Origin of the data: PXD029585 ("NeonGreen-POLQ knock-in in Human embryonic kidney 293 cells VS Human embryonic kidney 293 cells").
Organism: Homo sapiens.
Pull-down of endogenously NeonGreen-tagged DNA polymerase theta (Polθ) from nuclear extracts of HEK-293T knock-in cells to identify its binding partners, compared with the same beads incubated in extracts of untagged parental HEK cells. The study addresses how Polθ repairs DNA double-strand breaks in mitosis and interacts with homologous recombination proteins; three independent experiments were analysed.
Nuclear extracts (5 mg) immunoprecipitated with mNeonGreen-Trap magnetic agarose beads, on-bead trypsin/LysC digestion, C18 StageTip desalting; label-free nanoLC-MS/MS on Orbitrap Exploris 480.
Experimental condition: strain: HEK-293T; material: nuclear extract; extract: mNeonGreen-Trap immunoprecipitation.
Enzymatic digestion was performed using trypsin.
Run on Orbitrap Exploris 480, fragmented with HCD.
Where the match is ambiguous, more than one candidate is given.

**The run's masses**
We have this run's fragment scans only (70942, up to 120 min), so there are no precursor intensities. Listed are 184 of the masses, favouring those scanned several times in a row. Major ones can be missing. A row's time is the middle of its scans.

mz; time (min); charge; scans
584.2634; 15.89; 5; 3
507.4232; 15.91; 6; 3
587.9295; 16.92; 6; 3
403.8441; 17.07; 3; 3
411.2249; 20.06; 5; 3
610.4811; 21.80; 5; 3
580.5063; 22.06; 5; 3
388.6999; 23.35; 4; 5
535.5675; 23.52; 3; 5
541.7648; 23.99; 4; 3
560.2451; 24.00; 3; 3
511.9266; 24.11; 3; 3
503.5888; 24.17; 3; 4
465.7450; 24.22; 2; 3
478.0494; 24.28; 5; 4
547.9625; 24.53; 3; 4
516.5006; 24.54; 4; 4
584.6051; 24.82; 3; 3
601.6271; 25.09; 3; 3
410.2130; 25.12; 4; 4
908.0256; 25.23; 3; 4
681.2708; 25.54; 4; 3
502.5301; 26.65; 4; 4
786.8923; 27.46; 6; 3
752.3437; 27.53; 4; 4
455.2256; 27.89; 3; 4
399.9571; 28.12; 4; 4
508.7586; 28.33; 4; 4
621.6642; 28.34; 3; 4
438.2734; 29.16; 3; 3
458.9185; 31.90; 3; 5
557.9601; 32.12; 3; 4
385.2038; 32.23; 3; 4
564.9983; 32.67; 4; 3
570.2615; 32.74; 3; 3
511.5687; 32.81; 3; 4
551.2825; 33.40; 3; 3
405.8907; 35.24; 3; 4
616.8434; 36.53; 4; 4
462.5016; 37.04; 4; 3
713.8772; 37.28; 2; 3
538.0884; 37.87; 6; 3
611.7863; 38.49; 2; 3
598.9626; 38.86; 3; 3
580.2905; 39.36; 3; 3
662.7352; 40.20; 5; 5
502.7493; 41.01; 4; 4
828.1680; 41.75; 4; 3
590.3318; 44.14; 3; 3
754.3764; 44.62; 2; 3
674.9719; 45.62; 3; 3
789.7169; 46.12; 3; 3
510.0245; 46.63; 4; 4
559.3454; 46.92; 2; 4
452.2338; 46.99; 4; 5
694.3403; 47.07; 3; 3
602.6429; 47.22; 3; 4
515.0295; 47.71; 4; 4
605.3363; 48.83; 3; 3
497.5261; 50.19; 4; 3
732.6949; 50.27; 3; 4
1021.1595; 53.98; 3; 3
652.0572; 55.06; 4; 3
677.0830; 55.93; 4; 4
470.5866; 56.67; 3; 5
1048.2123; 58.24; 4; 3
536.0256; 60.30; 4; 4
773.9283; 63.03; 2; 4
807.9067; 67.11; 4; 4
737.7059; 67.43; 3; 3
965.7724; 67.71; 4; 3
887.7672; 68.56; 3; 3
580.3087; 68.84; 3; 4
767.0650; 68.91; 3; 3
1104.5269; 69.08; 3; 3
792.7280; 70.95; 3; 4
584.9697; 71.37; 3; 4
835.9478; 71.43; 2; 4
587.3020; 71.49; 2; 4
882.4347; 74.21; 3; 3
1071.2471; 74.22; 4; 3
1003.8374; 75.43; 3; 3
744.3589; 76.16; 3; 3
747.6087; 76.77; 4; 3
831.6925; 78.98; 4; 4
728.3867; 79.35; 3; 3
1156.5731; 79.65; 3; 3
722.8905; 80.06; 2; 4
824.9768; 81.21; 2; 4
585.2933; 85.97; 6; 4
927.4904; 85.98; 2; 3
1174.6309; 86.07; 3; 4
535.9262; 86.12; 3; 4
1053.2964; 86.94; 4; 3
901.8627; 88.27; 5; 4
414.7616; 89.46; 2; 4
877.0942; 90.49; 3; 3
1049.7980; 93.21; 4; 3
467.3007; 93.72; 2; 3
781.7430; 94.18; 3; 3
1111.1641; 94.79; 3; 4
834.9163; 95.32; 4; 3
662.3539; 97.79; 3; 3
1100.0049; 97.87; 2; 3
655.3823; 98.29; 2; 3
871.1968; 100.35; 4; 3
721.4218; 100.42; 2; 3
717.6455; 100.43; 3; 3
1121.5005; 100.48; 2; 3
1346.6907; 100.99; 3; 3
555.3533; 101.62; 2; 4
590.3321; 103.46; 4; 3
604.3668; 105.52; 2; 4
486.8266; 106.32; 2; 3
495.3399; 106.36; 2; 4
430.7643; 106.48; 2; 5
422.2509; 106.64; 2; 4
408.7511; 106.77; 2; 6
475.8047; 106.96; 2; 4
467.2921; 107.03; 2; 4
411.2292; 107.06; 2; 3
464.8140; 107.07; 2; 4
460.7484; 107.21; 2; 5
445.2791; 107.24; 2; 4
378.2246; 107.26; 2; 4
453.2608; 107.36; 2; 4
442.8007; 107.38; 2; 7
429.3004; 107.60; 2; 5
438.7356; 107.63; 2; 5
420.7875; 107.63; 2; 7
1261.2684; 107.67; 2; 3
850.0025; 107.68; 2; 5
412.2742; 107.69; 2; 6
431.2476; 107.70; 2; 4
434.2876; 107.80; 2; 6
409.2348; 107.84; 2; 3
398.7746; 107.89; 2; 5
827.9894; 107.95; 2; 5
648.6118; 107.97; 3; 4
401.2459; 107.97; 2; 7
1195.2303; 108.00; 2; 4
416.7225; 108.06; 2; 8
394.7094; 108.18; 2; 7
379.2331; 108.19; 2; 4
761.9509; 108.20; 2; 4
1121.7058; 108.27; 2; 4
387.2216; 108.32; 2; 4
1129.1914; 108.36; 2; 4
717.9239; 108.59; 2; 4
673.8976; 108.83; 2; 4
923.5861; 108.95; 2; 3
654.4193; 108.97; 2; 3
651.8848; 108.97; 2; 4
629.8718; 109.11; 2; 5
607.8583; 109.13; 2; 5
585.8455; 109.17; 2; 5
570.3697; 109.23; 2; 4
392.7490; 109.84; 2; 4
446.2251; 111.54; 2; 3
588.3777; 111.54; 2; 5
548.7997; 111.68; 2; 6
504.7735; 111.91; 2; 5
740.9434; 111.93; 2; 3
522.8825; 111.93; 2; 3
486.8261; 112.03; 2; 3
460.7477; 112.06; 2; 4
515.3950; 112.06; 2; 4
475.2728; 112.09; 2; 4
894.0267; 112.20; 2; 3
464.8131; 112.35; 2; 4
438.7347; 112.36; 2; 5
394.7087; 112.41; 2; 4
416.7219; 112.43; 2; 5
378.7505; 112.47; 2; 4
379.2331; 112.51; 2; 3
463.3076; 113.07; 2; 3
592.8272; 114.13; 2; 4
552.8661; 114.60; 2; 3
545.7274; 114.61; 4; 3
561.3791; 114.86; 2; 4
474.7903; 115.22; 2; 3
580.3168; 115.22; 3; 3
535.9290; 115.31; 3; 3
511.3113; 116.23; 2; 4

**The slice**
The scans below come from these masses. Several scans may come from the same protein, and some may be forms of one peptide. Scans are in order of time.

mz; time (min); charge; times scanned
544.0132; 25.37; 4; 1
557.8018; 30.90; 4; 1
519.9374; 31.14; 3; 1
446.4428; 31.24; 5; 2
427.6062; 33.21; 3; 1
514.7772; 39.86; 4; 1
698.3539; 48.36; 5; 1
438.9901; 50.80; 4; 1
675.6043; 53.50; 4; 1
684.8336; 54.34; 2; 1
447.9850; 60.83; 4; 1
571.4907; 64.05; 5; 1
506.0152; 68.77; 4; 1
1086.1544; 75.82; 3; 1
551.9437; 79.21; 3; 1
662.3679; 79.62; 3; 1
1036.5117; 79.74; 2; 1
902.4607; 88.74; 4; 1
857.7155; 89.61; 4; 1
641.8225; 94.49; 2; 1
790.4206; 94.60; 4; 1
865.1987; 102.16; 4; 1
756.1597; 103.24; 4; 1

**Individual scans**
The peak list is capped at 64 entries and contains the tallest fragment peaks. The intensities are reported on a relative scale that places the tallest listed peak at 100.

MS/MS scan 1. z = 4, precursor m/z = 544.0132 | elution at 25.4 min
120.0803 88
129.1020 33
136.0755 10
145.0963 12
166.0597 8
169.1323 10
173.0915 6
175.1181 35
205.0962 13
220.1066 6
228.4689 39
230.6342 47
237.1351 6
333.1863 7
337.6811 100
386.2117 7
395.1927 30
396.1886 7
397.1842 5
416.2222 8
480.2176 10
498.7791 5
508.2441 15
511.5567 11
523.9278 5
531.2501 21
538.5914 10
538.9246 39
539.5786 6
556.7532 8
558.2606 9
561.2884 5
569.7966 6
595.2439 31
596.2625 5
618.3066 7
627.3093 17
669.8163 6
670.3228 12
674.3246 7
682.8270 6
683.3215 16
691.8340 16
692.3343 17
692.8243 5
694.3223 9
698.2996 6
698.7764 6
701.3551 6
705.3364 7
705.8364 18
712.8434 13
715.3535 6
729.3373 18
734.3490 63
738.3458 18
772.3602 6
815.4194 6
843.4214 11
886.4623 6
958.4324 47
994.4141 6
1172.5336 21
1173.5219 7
ID: TAGRPGKENINDEPVDM[Oxidation]SAR
Match probability: 99%
Other contenders: none in contention
Source protein: Transcriptional repressor p66-beta (GATAD2B, Q8WXI9)
Peak identities: {"145.10": "a2", "173.09": "b2", "175.12": "y1", "333.19": "y3", "386.21": "b4", "396.19": "y7(2+)", "416.22": "y4-CH4SO", "480.22": "y4", "531.25": "y5-CH4SO", "561.29": "b11-NH3(2+)", "569.80": "b11(2+)", "595.24": "y5", "618.31": "b12-H2O(2+)", "627.31": "b12(2+)", "682.83": "b13-H2O(2+)", "683.32": "b13-NH3(2+)", "691.83": "b13(2+)", "692.33": "b13(2+) M+1", "694.32": "y6"}

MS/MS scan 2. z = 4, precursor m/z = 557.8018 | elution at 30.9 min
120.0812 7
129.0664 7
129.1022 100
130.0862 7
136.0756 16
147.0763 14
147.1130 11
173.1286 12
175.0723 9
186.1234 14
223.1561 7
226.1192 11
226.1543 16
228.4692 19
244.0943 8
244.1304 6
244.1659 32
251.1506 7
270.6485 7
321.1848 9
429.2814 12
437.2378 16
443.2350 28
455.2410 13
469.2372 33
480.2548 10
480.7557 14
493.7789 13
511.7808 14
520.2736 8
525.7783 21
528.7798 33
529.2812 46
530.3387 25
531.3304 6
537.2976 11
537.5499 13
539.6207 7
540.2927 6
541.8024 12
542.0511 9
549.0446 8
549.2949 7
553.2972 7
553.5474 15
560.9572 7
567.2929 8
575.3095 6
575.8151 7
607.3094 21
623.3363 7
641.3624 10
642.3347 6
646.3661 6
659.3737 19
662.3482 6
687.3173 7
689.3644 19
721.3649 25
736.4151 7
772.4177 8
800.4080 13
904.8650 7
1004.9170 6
ID: RTGQPM[Oxidation]IHIYLDKETGKPK
Match probability: 99%
Other contenders: none in contention
Source protein: RNA-binding protein EWS (EWSR1, Q01844)
Peak identities: {"129.10": "y1-H2O", "130.09": "y1-NH3", "136.08": "imm Y", "147.11": "y1", "226.15": "y2-H2O", "244.17": "y2", "270.65": "b5(2+)", "321.18": "y6-H2O(2+)", "429.28": "y4", "443.24": "b4", "469.24": "b8(2+)", "520.27": "YLDK internal", "525.78": "b9(2+)", "540.29": "b5", "541.80": "precursor-CH4SO(4+)", "542.05": "precursor-CH4SO(4+) M+1", "553.30": "precursor-H2O(4+)", "553.55": "precursor-NH3(4+)", "607.31": "b10(2+)", "641.36": "y6-H2O", "646.37": "y11(2+)", "659.37": "y6", "662.35": "b17(3+)", "687.32": "b6", "721.36": "b12(2+)", "736.42": "b7-CH4SO", "772.42": "a7", "800.41": "b7"}

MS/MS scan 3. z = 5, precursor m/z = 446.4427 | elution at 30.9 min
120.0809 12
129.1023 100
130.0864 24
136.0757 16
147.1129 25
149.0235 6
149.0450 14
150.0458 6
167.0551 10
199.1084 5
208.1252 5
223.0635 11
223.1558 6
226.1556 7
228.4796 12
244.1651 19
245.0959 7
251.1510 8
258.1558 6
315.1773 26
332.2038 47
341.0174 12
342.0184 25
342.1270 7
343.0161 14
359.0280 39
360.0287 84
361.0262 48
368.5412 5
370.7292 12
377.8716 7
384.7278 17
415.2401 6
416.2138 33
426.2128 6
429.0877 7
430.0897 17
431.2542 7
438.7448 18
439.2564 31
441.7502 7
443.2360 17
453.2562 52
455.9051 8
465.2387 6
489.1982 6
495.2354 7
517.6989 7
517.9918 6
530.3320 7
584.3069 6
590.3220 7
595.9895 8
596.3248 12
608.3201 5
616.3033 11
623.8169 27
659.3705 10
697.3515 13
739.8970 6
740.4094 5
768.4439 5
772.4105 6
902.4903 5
Same neutral mass as scan 2, at another charge and at about the same time. Recurring here: scan 2's b4, y1, y2 and y6.
ID: RTGQPM[Oxidation]IHIYLDKETGKPK
Match probability: 99%
Other contenders: none in contention
Source protein: RNA-binding protein EWS (EWSR1, Q01844)
Peak identities: {"129.10": "y1-H2O", "130.09": "y1-NH3", "136.08": "imm Y", "147.11": "y1", "226.16": "y2-H2O", "244.17": "y2", "258.16": "b2", "315.18": "b3", "415.24": "a4", "426.21": "b4-NH3", "443.24": "b4", "530.33": "y5", "595.99": "y15(3+)", "596.32": "y15(3+) M+1", "659.37": "y6", "902.49": "y8"}

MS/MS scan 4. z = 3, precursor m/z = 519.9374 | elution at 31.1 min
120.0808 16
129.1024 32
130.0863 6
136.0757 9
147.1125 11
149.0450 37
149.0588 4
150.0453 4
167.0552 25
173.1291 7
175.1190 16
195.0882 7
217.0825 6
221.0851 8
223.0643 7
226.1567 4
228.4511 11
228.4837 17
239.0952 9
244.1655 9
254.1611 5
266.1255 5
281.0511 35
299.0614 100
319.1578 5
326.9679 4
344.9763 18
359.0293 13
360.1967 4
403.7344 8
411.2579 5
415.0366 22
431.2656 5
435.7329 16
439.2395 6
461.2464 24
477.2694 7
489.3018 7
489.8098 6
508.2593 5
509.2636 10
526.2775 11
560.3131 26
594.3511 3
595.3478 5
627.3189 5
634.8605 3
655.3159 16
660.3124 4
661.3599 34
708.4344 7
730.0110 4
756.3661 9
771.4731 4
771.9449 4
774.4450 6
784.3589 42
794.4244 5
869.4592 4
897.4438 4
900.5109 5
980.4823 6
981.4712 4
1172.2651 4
ID: RAGPGSEELTVTNAR
Match probability: 99%
Other contenders: none in contention
Source protein: Kinesin-like protein KIFC1 (KIFC1, Q9BW19)
Peak identities: {"175.12": "y1", "319.16": "b7-H2O(2+)", "360.20": "y3", "439.24": "b5", "461.25": "y4", "508.26": "b6-H2O", "526.28": "b6", "560.31": "y5", "627.32": "a7", "655.32": "b7", "661.36": "y6", "756.37": "a8", "774.45": "y7", "784.36": "b8", "897.44": "b9", "980.48": "b10-H2O", "981.47": "b10-NH3"}

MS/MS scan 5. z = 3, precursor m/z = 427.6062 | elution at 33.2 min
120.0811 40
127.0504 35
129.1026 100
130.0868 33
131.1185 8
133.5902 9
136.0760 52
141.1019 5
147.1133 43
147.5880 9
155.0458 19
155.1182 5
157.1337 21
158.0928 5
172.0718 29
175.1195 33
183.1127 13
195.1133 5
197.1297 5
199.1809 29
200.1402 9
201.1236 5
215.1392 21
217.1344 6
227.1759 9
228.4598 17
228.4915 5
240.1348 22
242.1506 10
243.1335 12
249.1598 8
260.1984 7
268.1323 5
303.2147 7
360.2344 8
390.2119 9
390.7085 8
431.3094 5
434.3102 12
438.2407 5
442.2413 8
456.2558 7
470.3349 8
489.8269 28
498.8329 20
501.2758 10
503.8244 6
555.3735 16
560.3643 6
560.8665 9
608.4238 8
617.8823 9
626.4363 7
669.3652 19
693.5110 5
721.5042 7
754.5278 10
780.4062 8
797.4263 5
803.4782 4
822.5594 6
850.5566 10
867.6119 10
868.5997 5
ID: GNIELKRPLIK
Match probability: 99%
Other contenders: none in contention
Source protein: Kinesin-like protein KIFC1 (KIFC1, Q9BW19)
Peak identities: {"129.10": "y1-H2O", "130.09": "y1-NH3", "147.11": "y1", "155.05": "b2-NH3", "172.07": "b2", "260.20": "y2", "268.13": "b3-NH3", "434.31": "y7(2+)", "470.33": "y4", "489.83": "y8-H2O(2+)", "498.83": "y8(2+)", "555.37": "y9(2+)", "626.44": "y5", "754.53": "y6", "867.61": "y7"}

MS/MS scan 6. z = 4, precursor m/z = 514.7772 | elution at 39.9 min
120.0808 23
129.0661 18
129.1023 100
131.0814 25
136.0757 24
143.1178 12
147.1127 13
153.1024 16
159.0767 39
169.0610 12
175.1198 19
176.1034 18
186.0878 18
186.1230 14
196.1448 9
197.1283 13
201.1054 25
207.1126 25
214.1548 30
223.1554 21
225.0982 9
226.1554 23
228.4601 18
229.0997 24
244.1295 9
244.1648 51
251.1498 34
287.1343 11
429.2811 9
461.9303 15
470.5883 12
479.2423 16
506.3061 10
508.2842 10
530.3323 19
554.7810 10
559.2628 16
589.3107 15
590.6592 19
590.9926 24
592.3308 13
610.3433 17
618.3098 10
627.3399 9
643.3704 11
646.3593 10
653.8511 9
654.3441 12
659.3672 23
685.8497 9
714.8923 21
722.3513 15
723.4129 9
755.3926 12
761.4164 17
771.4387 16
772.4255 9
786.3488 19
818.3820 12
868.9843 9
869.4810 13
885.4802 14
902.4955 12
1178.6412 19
Compared with scan 3, the neutral mass is about 172.10 Da lighter. Recurring here: scan 3's y1, y2, y5, y6 and y8.
ID: TGQPMIHIYLDKETGKPK
Match probability: 99%
Other contenders: none in contention
Source protein: RNA-binding protein EWS (EWSR1, Q01844)
Peak identities: {"129.10": "y1-H2O", "131.08": "a2", "136.08": "imm Y", "147.11": "y1", "159.08": "b2", "226.16": "y2-H2O", "244.16": "y2", "287.13": "b3", "429.28": "y4", "479.24": "PMIH internal", "508.28": "y9(2+)", "530.33": "y5", "590.66": "y15(3+)", "590.99": "y15(3+) M+1", "592.33": "PMIHI internal", "646.36": "y11(2+)", "659.37": "y6", "714.89": "y12(2+)", "755.39": "PMIHIY internal", "771.44": "y13(2+)", "885.48": "y15(2+)", "902.50": "y8", "1178.64": "y10"}

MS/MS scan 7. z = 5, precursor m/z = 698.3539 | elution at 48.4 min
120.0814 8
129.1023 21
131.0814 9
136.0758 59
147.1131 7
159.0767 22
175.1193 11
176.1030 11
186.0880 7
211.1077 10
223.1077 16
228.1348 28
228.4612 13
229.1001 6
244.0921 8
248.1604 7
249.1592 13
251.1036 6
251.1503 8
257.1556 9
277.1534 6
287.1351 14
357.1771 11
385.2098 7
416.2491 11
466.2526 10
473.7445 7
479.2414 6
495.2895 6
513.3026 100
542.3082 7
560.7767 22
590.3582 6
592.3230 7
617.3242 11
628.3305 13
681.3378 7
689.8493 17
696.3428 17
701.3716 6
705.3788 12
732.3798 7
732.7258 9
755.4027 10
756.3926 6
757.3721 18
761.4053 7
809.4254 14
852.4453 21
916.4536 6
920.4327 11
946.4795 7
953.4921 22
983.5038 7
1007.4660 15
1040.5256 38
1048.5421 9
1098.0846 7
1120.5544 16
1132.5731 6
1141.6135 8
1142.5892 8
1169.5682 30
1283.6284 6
Against scan 6, this peptide measures about 1431.65 Da heavier. Shared peaks include that scan's b2, b3 and y1.
ID: TGQPMIHIYLDKETGKPKGDATVSYEDPPTAK
Match probability: 90%
Other contenders: none in contention
Source protein: RNA-binding protein EWS (EWSR1, Q01844)
Peak identities: {"129.10": "y1-H2O", "131.08": "a2", "136.08": "imm Y", "147.11": "y1", "159.08": "b2", "244.09": "GDA internal", "257.16": "y5(2+)", "287.14": "b3", "416.25": "y4", "479.24": "PMIH internal", "495.29": "y5-H2O", "513.30": "y5", "592.32": "PMIHI internal", "628.33": "y6", "757.37": "y7", "920.43": "y8", "946.48": "b17-H2O(2+)", "1007.47": "y9", "1132.57": "b21-NH3(2+)"}
Further peaks fit a co-eluting peptide: LNESTFDTQITK (2+, m/z 698.85): b2 228.13, y2 248.16, b3 357.18, y6 705.38, y7 852.45, y8 953.49, y9 1040.53, y10 1169.57

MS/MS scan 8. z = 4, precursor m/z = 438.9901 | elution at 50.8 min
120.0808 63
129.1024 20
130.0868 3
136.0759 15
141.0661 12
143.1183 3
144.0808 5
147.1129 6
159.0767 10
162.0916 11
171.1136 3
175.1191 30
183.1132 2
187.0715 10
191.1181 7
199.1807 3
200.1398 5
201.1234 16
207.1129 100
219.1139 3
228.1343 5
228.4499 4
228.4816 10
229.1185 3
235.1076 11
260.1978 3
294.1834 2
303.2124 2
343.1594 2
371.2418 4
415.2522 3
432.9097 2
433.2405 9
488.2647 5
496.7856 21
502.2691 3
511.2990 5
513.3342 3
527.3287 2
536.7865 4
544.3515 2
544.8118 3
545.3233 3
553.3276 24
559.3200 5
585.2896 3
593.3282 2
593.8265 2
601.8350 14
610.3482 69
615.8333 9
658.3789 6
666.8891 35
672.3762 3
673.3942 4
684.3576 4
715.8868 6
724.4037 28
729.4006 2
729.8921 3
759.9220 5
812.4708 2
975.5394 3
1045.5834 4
ID: SFADINLYREQIKR
Match probability: 99%
Other contenders: none in contention
Source protein: GTPase NRas (NRAS, P01111)
Peak identities: {"120.08": "imm F", "136.08": "imm Y", "159.08": "AD-CO internal", "175.12": "y1", "187.07": "AD internal", "191.12": "FA-CO internal", "200.14": "y3-NH3(2+)", "201.12": "DI-CO internal", "207.11": "a2", "219.11": "FA internal", "228.13": "IN internal", "229.12": "DI internal", "235.11": "b2", "303.21": "y2", "343.16": "DIN internal", "415.25": "y6(2+)", "496.79": "y7(2+)", "527.33": "y4-NH3", "544.35": "y4", "544.81": "y8-NH3(2+)", "553.33": "y8(2+)", "601.84": "y9-NH3(2+)", "610.35": "y9(2+)", "658.38": "y10-NH3(2+)", "666.89": "y10(2+)", "673.39": "y5", "715.89": "y11-NH3(2+)", "724.40": "y11(2+)", "759.92": "y12(2+)", "812.47": "y6-NH3", "975.54": "y7-NH3"}

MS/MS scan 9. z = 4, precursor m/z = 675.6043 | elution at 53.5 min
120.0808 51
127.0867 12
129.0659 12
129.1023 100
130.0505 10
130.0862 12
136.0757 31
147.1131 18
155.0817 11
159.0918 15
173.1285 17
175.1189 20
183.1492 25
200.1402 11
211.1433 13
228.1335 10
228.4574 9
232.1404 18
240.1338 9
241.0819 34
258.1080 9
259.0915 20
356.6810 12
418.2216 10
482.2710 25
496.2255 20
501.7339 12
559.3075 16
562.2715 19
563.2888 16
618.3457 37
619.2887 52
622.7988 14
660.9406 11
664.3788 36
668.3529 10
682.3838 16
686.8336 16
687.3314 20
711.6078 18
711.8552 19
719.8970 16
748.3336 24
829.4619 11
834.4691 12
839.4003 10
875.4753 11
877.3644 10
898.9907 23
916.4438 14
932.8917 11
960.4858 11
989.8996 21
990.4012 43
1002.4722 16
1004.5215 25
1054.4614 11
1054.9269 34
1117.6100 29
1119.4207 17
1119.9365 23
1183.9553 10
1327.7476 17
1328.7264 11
ID: AKEPHFEYIEQPIIEEKPSLSSK
Match probability: 99%
Other contenders: none in contention
Source protein: E3 SUMO-protein ligase KIAA1586 (KIAA1586, Q9HCI6)
Peak identities: {"120.08": "imm F", "129.10": "y1-H2O", "130.09": "y1-NH3", "136.08": "imm Y", "147.11": "y1", "200.14": "b2", "501.73": "b8(2+)", "559.31": "y10(2+)", "563.29": "b5", "618.35": "y6", "622.80": "b10(2+)", "664.38": "y12(2+)", "686.83": "b11(2+)", "687.33": "b11(2+) M+1", "719.90": "y13-NH3(2+)", "839.40": "b7", "875.48": "y8", "1002.47": "b8", "1004.52": "y9", "1117.61": "y10", "1327.75": "y12"}
Further peaks fit a co-eluting peptide: SHRDPFFGGMTRDEDDDEEEEEEGGSWGR (5+, m/z 675.07): y1 175.12, y2 232.14, y3 418.22, b4 496.23, y5 562.27, y7 748.33

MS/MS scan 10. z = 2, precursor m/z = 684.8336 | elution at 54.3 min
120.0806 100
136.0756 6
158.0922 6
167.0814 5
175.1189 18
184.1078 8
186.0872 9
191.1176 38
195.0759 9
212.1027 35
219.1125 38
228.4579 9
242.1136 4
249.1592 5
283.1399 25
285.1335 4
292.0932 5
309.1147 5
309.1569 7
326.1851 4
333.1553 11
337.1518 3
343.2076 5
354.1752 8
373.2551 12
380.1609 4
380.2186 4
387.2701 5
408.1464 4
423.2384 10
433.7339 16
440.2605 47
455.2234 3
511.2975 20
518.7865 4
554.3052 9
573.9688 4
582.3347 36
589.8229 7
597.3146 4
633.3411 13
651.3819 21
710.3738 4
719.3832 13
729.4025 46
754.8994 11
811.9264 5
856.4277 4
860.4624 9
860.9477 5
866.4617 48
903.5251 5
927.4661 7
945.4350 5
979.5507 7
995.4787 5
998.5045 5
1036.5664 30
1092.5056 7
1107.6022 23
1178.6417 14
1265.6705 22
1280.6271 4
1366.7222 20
ID: LYFSQQTYYR
Match probability: 30%
Other contenders: none in contention
Source protein: ATP-binding cassette sub-family D member 1 (ABCD1, P33897), if the peptide is right
Peak identities: {"120.08": "imm F", "136.08": "imm Y", "158.09": "y1-NH3", "175.12": "y1", "249.16": "a2", "945.44": "y7", "1092.51": "y8"}

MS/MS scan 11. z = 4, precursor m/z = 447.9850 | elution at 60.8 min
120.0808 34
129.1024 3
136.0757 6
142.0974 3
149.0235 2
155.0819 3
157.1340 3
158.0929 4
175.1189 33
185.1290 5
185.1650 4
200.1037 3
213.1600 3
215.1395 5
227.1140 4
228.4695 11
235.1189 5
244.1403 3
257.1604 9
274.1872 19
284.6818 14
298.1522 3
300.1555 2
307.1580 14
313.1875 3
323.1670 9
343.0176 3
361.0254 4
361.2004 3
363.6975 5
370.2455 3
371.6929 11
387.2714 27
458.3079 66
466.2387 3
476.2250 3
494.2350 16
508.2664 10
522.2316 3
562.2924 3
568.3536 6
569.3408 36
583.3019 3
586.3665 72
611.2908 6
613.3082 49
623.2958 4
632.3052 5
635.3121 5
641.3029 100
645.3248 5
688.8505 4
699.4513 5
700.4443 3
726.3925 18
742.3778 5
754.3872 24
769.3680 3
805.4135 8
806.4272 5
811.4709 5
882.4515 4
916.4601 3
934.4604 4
ID: IEGLISYRDPHFWR
Match probability: 99%
Other contenders: none in contention
Source protein: Proton-coupled zinc antiporter SLC30A5 (SLC30A5, Q8TAD4)
Peak identities: {"120.08": "imm F", "136.08": "imm Y", "158.09": "y1-NH3", "175.12": "y1", "215.14": "a2", "300.16": "b3", "323.17": "y4(2+)", "361.20": "y2", "371.69": "y5(2+)", "508.27": "y3", "623.30": "y9-H2O(2+)", "632.31": "y9(2+)", "645.32": "y4", "688.85": "y10(2+)", "742.38": "y5"}

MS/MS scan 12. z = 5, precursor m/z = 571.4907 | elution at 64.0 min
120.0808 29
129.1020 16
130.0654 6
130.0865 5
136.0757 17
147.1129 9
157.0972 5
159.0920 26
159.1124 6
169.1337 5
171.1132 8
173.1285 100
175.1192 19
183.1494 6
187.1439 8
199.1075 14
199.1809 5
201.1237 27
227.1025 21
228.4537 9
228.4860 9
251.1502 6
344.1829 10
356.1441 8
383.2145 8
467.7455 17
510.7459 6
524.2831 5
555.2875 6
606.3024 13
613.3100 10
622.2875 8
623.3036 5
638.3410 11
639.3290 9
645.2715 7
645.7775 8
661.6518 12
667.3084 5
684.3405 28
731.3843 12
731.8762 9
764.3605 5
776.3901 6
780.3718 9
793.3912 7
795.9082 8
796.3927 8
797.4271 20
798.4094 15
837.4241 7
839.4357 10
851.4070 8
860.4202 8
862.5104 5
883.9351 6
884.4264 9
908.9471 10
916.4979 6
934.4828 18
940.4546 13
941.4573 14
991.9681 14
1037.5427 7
ID: SLQQRPEPTPEEWDLIHIATEAHR
Match probability: 99%
Other contenders: none in contention
Source protein: Thyroid hormone receptor alpha (THRA, P10827)
Peak identities: {"159.09": "imm W", "171.11": "PT-CO internal", "173.13": "a2", "175.12": "y1", "199.11": "PT internal", "201.12": "b2", "227.10": "PE internal", "251.15": "IH internal", "356.14": "PEE internal", "383.21": "y3", "467.75": "y8(2+)", "524.28": "y9(2+)", "606.30": "y15(3+)", "613.31": "y5", "623.30": "b11-H2O(2+)", "638.34": "y11(2+)", "667.31": "y6-NH3", "684.34": "y6", "731.38": "y12(2+)", "795.91": "y13(2+)", "797.43": "y7", "839.44": "b7", "851.41": "y14-H2O(2+)", "860.42": "y14(2+)", "908.95": "y15(2+)", "934.48": "y8", "1037.54": "b9"}

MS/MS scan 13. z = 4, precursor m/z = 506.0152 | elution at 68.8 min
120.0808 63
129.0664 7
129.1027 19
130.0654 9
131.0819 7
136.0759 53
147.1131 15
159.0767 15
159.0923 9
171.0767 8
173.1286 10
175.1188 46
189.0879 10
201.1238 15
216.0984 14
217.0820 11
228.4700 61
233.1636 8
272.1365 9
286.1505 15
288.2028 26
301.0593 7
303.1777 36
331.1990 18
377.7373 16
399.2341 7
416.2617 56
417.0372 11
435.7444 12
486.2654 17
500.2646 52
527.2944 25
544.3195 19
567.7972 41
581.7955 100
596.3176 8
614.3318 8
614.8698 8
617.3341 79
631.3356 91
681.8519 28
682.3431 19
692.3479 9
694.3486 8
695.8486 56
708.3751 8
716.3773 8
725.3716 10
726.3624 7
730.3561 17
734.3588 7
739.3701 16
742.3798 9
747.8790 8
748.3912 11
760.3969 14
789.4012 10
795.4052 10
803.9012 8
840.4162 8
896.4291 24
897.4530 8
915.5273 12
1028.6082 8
ID: RDLESLREYVESQLQR
Match probability: 99%
Other contenders: none in contention
Source protein: Thioredoxin domain-containing protein 5 (TXNDC5, Q8NBS9)
Peak identities: {"136.08": "imm Y", "173.13": "SL-CO internal", "175.12": "y1", "189.09": "ES-CO internal", "201.12": "SL internal", "216.10": "SQ internal", "217.08": "ES internal", "272.14": "b2", "286.15": "y2-NH3", "303.18": "y2", "399.23": "y3-NH3", "416.26": "y3", "435.74": "b7(2+)", "486.27": "ESLR internal", "500.26": "b8(2+)", "527.29": "y4-NH3", "544.32": "y4", "581.80": "b9(2+)", "614.33": "y5-NH3", "631.34": "b10(2+)", "695.85": "b11(2+)", "730.36": "b12-H2O(2+)", "739.37": "b12(2+)", "742.38": "y6-H2O", "760.40": "y6"}

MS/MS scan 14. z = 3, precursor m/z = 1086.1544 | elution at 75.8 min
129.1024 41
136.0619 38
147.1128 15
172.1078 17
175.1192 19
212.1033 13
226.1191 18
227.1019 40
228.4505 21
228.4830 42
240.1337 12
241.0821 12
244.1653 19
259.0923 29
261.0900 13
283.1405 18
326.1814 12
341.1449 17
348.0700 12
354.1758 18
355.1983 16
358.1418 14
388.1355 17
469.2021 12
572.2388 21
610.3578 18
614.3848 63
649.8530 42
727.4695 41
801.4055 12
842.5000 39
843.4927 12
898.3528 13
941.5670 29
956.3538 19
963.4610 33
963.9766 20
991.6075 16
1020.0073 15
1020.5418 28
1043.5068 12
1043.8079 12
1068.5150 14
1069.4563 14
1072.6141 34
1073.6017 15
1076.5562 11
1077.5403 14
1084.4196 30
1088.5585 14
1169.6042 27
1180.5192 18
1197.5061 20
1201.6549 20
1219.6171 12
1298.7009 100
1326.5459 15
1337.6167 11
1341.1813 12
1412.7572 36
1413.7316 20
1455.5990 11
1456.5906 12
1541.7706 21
ID: AGPGADNGEEGEIEEEMENPEMVDLPEKLK
Match probability: 99%
Other contenders: none in contention
Source protein: Metastasis-associated protein MTA1 (MTA1, Q13330)
Peak identities: {"129.10": "y1-H2O", "147.11": "y1", "212.10": "NP internal", "226.12": "b3", "227.10": "PE internal", "241.08": "EE-H2O internal", "259.09": "EE internal", "261.09": "EM internal", "283.14": "b4", "326.18": "a5", "341.14": "ENP internal", "354.18": "b5", "355.20": "PEK internal", "358.14": "PEM internal", "388.14": "EEE internal", "469.20": "b6", "572.24": "PEMVD internal", "614.38": "y5", "649.85": "y11(2+)", "727.47": "y6", "842.50": "y7", "898.35": "b10", "941.57": "y8", "1072.61": "y9", "1084.42": "b12", "1197.51": "b13", "1201.65": "y10", "1298.70": "y11", "1326.55": "b14", "1337.62": "y23(2+)", "1412.76": "y12", "1455.60": "b15", "1456.59": "b15 M+1", "1541.77": "y13"}

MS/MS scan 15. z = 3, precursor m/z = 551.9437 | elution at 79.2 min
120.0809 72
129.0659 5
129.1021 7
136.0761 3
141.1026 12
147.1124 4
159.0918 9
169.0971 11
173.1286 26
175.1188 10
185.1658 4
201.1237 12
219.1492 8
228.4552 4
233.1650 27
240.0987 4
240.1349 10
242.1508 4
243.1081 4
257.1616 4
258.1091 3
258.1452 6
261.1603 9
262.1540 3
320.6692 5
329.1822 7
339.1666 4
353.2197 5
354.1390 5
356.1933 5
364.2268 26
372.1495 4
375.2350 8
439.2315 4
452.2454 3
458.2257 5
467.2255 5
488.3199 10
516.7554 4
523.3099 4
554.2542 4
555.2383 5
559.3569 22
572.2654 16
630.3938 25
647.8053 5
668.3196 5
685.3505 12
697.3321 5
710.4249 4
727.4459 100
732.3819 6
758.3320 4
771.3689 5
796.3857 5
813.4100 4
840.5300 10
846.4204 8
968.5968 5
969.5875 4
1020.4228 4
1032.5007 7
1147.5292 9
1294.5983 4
ID: FLVFDWNWRDQK
Match probability: 99%
Other contenders: none in contention
Source protein: Protein CMSS1 (CMSS1, Q9BQ75)
Peak identities: {"120.08": "imm F", "129.10": "y1-H2O", "147.11": "y1", "159.09": "imm W", "233.17": "a2", "257.16": "y2-H2O", "258.15": "y2-NH3", "261.16": "b2", "516.76": "y7(2+)", "647.81": "y9(2+)", "697.33": "y10(2+)", "732.38": "y5", "846.42": "y6", "1032.50": "y7", "1147.53": "y8", "1294.60": "y9"}
Further peaks fit a co-eluting peptide: SLEQNIQLPAALLSR (3+, m/z 551.65): y1 175.12, b2 201.12, y3 375.24, b4 458.23, y4 488.32, y5 559.36, b5 572.27, y6 630.39, b6 685.35, y7 727.45, b7 813.41, y8 840.53

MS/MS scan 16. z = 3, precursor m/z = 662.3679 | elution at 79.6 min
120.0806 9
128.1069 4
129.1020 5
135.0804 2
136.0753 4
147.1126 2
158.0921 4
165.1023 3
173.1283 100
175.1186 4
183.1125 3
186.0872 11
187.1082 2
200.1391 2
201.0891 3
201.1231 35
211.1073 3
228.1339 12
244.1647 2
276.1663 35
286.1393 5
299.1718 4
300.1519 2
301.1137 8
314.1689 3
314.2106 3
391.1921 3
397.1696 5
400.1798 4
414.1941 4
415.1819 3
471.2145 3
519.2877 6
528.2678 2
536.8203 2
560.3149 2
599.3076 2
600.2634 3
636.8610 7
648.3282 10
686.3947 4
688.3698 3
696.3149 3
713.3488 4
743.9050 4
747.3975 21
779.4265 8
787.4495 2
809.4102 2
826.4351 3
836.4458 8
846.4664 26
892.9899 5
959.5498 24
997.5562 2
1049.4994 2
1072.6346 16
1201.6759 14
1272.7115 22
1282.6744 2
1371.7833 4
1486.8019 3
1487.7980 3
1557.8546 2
ID: SILNADVAELLVVEKDTR
Match probability: 99%
Other contenders: none in contention
Source protein: Dimethyladenosine transferase 1, mitochondrial (TFB1M, Q8WVM0)
Peak identities: {"158.09": "y1-NH3", "173.13": "a2", "175.12": "y1", "183.11": "b2-H2O", "186.09": "NA internal", "200.14": "LN-CO internal", "201.12": "b2", "228.13": "LN internal", "276.17": "y2", "286.14": "ADV internal", "299.17": "LNA internal", "301.11": "NAD internal", "314.17": "AEL internal", "314.21": "b3", "391.19": "y3", "400.18": "NADV internal", "415.18": "DVAE internal", "519.29": "y4", "536.82": "y9(2+)", "636.86": "y11(2+)", "648.33": "y5", "686.39": "y12(2+)", "743.91": "y13(2+)", "747.40": "y6", "779.43": "y14(2+)", "836.45": "y15(2+)", "846.47": "y7", "892.99": "y16(2+)", "959.55": "y8", "1072.63": "y9", "1201.68": "y10", "1272.71": "y11", "1371.78": "y12", "1486.80": "y13", "1487.80": "y13 M+1", "1557.85": "y14"}

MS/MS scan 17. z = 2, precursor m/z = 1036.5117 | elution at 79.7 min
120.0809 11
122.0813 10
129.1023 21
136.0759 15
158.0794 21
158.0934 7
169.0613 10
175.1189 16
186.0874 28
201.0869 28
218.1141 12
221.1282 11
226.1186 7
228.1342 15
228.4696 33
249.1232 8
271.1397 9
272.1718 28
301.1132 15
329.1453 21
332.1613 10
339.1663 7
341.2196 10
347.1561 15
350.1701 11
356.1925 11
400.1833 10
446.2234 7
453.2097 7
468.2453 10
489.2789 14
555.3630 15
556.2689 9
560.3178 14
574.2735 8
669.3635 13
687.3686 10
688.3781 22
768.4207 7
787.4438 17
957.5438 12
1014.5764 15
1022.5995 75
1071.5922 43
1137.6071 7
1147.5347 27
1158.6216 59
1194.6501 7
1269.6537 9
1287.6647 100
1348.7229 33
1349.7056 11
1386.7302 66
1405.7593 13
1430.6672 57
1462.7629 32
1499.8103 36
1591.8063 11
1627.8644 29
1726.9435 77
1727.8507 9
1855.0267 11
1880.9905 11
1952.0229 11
ID: TFTMEGGPGGDPQLEGLIPR
Match probability: 99%
Other contenders: none in contention
Source protein: Kinesin-like protein KIFC1 (KIFC1, Q9BW19)
Peak identities: {"120.08": "imm F", "158.09": "y1-NH3", "175.12": "y1", "221.13": "a2", "249.12": "b2", "272.17": "y2", "332.16": "b3-H2O", "350.17": "b3", "468.25": "PQLE internal", "555.36": "y5", "1022.60": "y9", "1194.65": "y11", "1348.72": "y13", "1462.76": "y15", "1591.81": "y16"}

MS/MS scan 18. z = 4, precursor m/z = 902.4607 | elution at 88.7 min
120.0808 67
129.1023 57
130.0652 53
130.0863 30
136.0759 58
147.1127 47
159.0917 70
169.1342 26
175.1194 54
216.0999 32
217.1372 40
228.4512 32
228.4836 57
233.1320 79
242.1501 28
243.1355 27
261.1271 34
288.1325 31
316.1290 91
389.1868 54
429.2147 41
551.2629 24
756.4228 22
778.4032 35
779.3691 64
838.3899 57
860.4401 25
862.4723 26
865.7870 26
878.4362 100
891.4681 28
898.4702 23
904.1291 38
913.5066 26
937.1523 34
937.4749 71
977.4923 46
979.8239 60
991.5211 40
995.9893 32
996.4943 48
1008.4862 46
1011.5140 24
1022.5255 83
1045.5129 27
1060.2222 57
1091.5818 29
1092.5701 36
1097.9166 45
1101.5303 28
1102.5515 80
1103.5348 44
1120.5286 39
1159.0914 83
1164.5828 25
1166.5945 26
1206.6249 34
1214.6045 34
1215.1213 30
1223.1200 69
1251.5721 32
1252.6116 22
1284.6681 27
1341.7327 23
ID: no confident match

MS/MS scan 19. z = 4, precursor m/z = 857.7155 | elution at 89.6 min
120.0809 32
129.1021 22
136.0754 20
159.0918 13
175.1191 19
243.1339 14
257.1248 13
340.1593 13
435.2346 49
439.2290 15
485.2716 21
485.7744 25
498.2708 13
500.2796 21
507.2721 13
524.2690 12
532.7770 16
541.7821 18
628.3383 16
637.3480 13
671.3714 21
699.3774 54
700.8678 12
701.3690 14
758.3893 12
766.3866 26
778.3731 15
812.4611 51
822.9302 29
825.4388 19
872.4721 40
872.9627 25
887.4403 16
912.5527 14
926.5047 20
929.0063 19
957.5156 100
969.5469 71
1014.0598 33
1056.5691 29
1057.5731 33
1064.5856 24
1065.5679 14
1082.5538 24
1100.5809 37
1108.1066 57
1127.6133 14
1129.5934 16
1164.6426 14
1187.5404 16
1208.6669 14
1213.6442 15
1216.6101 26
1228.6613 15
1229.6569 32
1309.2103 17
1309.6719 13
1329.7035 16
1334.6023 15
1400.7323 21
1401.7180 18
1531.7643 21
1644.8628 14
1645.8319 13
ID: LRETQAINSSLSTLGLVIMALSNKESHVPYR
Match probability: 99%
Other contenders: none in contention
Source protein: Kinesin-like protein KIFC1 (KIFC1, Q9BW19)
Peak identities: {"136.08": "imm Y", "175.12": "y1", "435.23": "y3", "498.27": "b9-H2O(2+)", "500.28": "b4", "507.27": "b9(2+)", "541.78": "b10-H2O(2+)", "628.34": "b5", "671.37": "y5", "699.38": "b6", "700.87": "y12(2+)", "701.37": "b13(2+)", "758.39": "y6", "766.39": "y13(2+)", "812.46": "b7", "822.93": "y14(2+)", "872.47": "y15(2+)", "887.44": "y7", "926.50": "b8", "929.01": "y16(2+)", "957.52": "y17(2+)", "1014.06": "y18(2+)", "1064.59": "y19(2+)", "1082.55": "b10-H2O", "1100.58": "b10", "1108.11": "y20(2+)", "1164.64": "y21(2+)", "1213.64": "b11", "1216.61": "y10", "1329.70": "y11", "1400.73": "y12", "1401.72": "b13", "1531.76": "y13", "1644.86": "y14"}
Further peaks fit a co-eluting peptide: AGQTVTIWAANAGVTASPPTDLIWK (3+, m/z 856.79): b3 257.12, y8 969.55, y9 1056.57, y10 1127.61, y11 1228.66

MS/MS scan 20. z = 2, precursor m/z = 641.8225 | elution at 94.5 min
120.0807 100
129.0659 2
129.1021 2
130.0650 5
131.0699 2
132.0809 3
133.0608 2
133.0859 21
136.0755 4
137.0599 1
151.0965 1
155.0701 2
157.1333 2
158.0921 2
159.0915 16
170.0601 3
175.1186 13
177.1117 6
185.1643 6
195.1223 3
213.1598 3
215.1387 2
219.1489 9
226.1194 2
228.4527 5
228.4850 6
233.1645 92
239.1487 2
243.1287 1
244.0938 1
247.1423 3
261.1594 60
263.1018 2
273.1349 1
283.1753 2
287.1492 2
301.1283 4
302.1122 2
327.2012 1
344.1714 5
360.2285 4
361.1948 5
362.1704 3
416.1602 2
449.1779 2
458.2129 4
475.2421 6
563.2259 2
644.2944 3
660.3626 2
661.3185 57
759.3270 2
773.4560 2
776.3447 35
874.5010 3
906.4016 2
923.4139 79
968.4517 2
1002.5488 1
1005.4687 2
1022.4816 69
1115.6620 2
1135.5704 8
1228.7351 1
Against scan 15, this peptide measures about 371.18 Da lighter. Shared peaks include that scan's b2. Shifted by that mass: scan 15's y5 to 361.19 (y2 here), y6 to 475.24 (y3 here), y7 to 661.32 (y4 here), y8 to 776.34 (y5 here), y9 to 923.41 (y6 here).
ID: FLVFDWNWR
Match probability: 99%
Other contenders: none in contention
Source protein: Protein CMSS1 (CMSS1, Q9BQ75)
Peak identities: {"120.08": "imm F", "158.09": "y1-NH3", "159.09": "imm W", "175.12": "y1", "185.16": "LV-CO internal", "213.16": "LV internal", "219.15": "VF-CO internal", "233.16": "a2", "247.14": "VF internal", "261.16": "b2", "263.10": "FD internal", "273.13": "WN-CO internal", "301.13": "WN internal", "302.11": "DW internal", "344.17": "y2-NH3", "360.23": "b3", "361.19": "y2", "362.17": "VFD internal", "449.18": "FDW internal", "458.21": "y3-NH3", "475.24": "y3", "563.23": "FDWN internal", "644.29": "y4-NH3", "661.32": "y4", "759.33": "y5-NH3", "776.34": "y5", "923.41": "y6", "1022.48": "y7", "1135.57": "y8"}

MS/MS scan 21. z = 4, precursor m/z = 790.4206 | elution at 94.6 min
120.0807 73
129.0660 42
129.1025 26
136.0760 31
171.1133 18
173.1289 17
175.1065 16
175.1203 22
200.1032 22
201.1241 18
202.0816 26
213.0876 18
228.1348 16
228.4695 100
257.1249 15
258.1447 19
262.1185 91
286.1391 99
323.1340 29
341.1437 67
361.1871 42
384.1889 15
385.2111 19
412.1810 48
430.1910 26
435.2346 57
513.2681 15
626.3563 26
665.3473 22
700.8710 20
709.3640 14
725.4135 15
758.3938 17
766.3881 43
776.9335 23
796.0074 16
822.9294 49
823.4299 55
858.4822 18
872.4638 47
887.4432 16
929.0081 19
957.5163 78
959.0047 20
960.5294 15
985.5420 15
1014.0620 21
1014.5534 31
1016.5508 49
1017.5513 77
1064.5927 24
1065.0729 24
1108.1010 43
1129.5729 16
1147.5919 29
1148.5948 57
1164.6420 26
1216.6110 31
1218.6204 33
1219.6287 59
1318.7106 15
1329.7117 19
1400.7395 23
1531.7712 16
Compared with scan 19, this peptide measures about 269.18 Da lighter. The peaks in common include that scan's y14(2+), y15(2+), y16(2+), y17(2+), y18(2+), y19(2+), y20(2+) and y21(2+). Shifted by that mass: that scan's b6 to 430.19 (b4 here).
ID: ETQAINSSLSTLGLVIMALSNKESHVPYR
Match probability: 99%
Other contenders: none in contention
Source protein: Kinesin-like protein KIFC1 (KIFC1, Q9BW19)
Peak identities: {"136.08": "imm Y", "175.12": "y1", "213.09": "b2-H2O", "341.14": "b3-H2O", "412.18": "b4-H2O", "430.19": "b4", "435.23": "y3", "665.35": "y11(2+)", "700.87": "y12(2+)", "758.39": "y6", "766.39": "y13(2+)", "822.93": "y14(2+)", "823.43": "y14(2+) M+1", "872.46": "y15(2+)", "887.44": "y7", "929.01": "y16(2+)", "957.52": "y17(2+)", "1014.06": "y18(2+)", "1064.59": "y19(2+)", "1108.10": "y20(2+)", "1129.57": "y9", "1164.64": "y21(2+)", "1216.61": "y10", "1329.71": "y11", "1400.74": "y12", "1531.77": "y13"}

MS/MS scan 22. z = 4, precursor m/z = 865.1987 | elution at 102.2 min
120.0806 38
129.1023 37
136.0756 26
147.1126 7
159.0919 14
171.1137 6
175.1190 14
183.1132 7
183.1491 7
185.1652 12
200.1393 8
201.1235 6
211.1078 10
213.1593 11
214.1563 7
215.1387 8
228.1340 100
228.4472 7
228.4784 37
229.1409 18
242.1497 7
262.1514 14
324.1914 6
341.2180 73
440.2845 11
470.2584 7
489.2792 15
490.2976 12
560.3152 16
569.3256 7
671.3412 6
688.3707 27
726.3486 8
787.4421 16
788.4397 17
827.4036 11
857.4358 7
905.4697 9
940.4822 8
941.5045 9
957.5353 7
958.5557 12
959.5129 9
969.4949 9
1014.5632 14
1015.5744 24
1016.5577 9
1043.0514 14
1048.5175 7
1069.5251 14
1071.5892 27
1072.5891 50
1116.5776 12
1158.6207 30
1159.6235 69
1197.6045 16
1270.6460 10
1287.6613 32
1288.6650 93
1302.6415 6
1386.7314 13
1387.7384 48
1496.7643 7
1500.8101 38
ID: no peptide assigned

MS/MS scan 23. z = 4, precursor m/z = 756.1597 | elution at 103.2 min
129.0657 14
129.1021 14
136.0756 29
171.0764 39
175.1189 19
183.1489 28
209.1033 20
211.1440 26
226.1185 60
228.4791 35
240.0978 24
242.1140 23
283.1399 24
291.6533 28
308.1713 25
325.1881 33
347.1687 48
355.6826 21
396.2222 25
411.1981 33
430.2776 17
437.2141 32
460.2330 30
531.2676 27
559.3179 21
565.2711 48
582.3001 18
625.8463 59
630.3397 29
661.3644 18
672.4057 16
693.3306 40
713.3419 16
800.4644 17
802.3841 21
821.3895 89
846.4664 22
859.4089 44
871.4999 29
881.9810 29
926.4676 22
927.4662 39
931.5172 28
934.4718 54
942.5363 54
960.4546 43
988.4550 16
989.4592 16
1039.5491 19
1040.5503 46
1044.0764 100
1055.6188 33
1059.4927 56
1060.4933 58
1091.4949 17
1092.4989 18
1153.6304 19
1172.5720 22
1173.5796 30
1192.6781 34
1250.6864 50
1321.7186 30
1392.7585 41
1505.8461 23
ID: SRCALFSGPLVQAVSALVGFATEPQFLGR
Match probability: 40%
Other contenders: none in contention
Source protein: Talin rod domain-containing protein 1 (TLNRD1, Q9H1K6), if the peptide is right
Peak identities: {"175.12": "y1", "460.23": "b9(2+)", "531.27": "b5", "630.34": "b12(2+)", "661.36": "y12(2+)", "846.47": "y16(2+)", "881.98": "y17(2+)", "1321.72": "y12", "1505.85": "y14"}

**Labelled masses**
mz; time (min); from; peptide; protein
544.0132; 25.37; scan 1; TAGRPGKENINDEPVDM[Oxidation]SAR; GATAD2B
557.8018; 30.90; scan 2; RTGQPM[Oxidation]IHIYLDKETGKPK; EWSR1
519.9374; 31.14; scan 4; RAGPGSEELTVTNAR; KIFC1
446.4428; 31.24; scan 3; RTGQPM[Oxidation]IHIYLDKETGKPK; EWSR1
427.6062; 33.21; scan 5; GNIELKRPLIK; KIFC1
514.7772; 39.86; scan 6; TGQPMIHIYLDKETGKPK; EWSR1
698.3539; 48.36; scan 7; TGQPMIHIYLDKETGKPKGDATVSYEDPPTAK; EWSR1
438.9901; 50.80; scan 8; SFADINLYREQIKR; NRAS
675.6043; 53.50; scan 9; AKEPHFEYIEQPIIEEKPSLSSK; KIAA1586
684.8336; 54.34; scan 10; LYFSQQTYYR (only a guess); ABCD1, if the peptide is right
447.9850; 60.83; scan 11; IEGLISYRDPHFWR; SLC30A5
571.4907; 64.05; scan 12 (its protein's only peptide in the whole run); SLQQRPEPTPEEWDLIHIATEAHR; THRA (rests on one peptide)
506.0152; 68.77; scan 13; RDLESLREYVESQLQR; TXNDC5
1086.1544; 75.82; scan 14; AGPGADNGEEGEIEEEMENPEMVDLPEKLK; MTA1
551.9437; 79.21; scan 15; FLVFDWNWRDQK; CMSS1
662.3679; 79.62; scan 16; SILNADVAELLVVEKDTR; TFB1M
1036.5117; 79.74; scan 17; TFTMEGGPGGDPQLEGLIPR; KIFC1
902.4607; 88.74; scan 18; unknown; -
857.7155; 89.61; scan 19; LRETQAINSSLSTLGLVIMALSNKESHVPYR; KIFC1
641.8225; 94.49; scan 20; FLVFDWNWR; CMSS1
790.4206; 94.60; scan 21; ETQAINSSLSTLGLVIMALSNKESHVPYR; KIFC1
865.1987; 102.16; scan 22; unknown; -
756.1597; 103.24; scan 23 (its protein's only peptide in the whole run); SRCALFSGPLVQAVSALVGFATEPQFLGR (only a guess); TLNRD1, if the peptide is right (rests on one peptide)

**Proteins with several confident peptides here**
- Scans 2, 3, 6 and 7: 3 peptides of RNA-binding protein EWS (EWSR1, Q01844). These scans cover residues 392-424 of its 656 residues.
- Scans 4, 5, 17, 19 and 21: 5 peptides of Kinesin-like protein KIFC1 (KIFC1, Q9BW19). These scans cover residues 13-23, 417-436, 489-503 and 586-616 of its 673 residues.
- Scans 15 and 20: 2 peptides of Protein CMSS1 (CMSS1, Q9BQ75). These scans cover residues 232-243 of its 279 residues.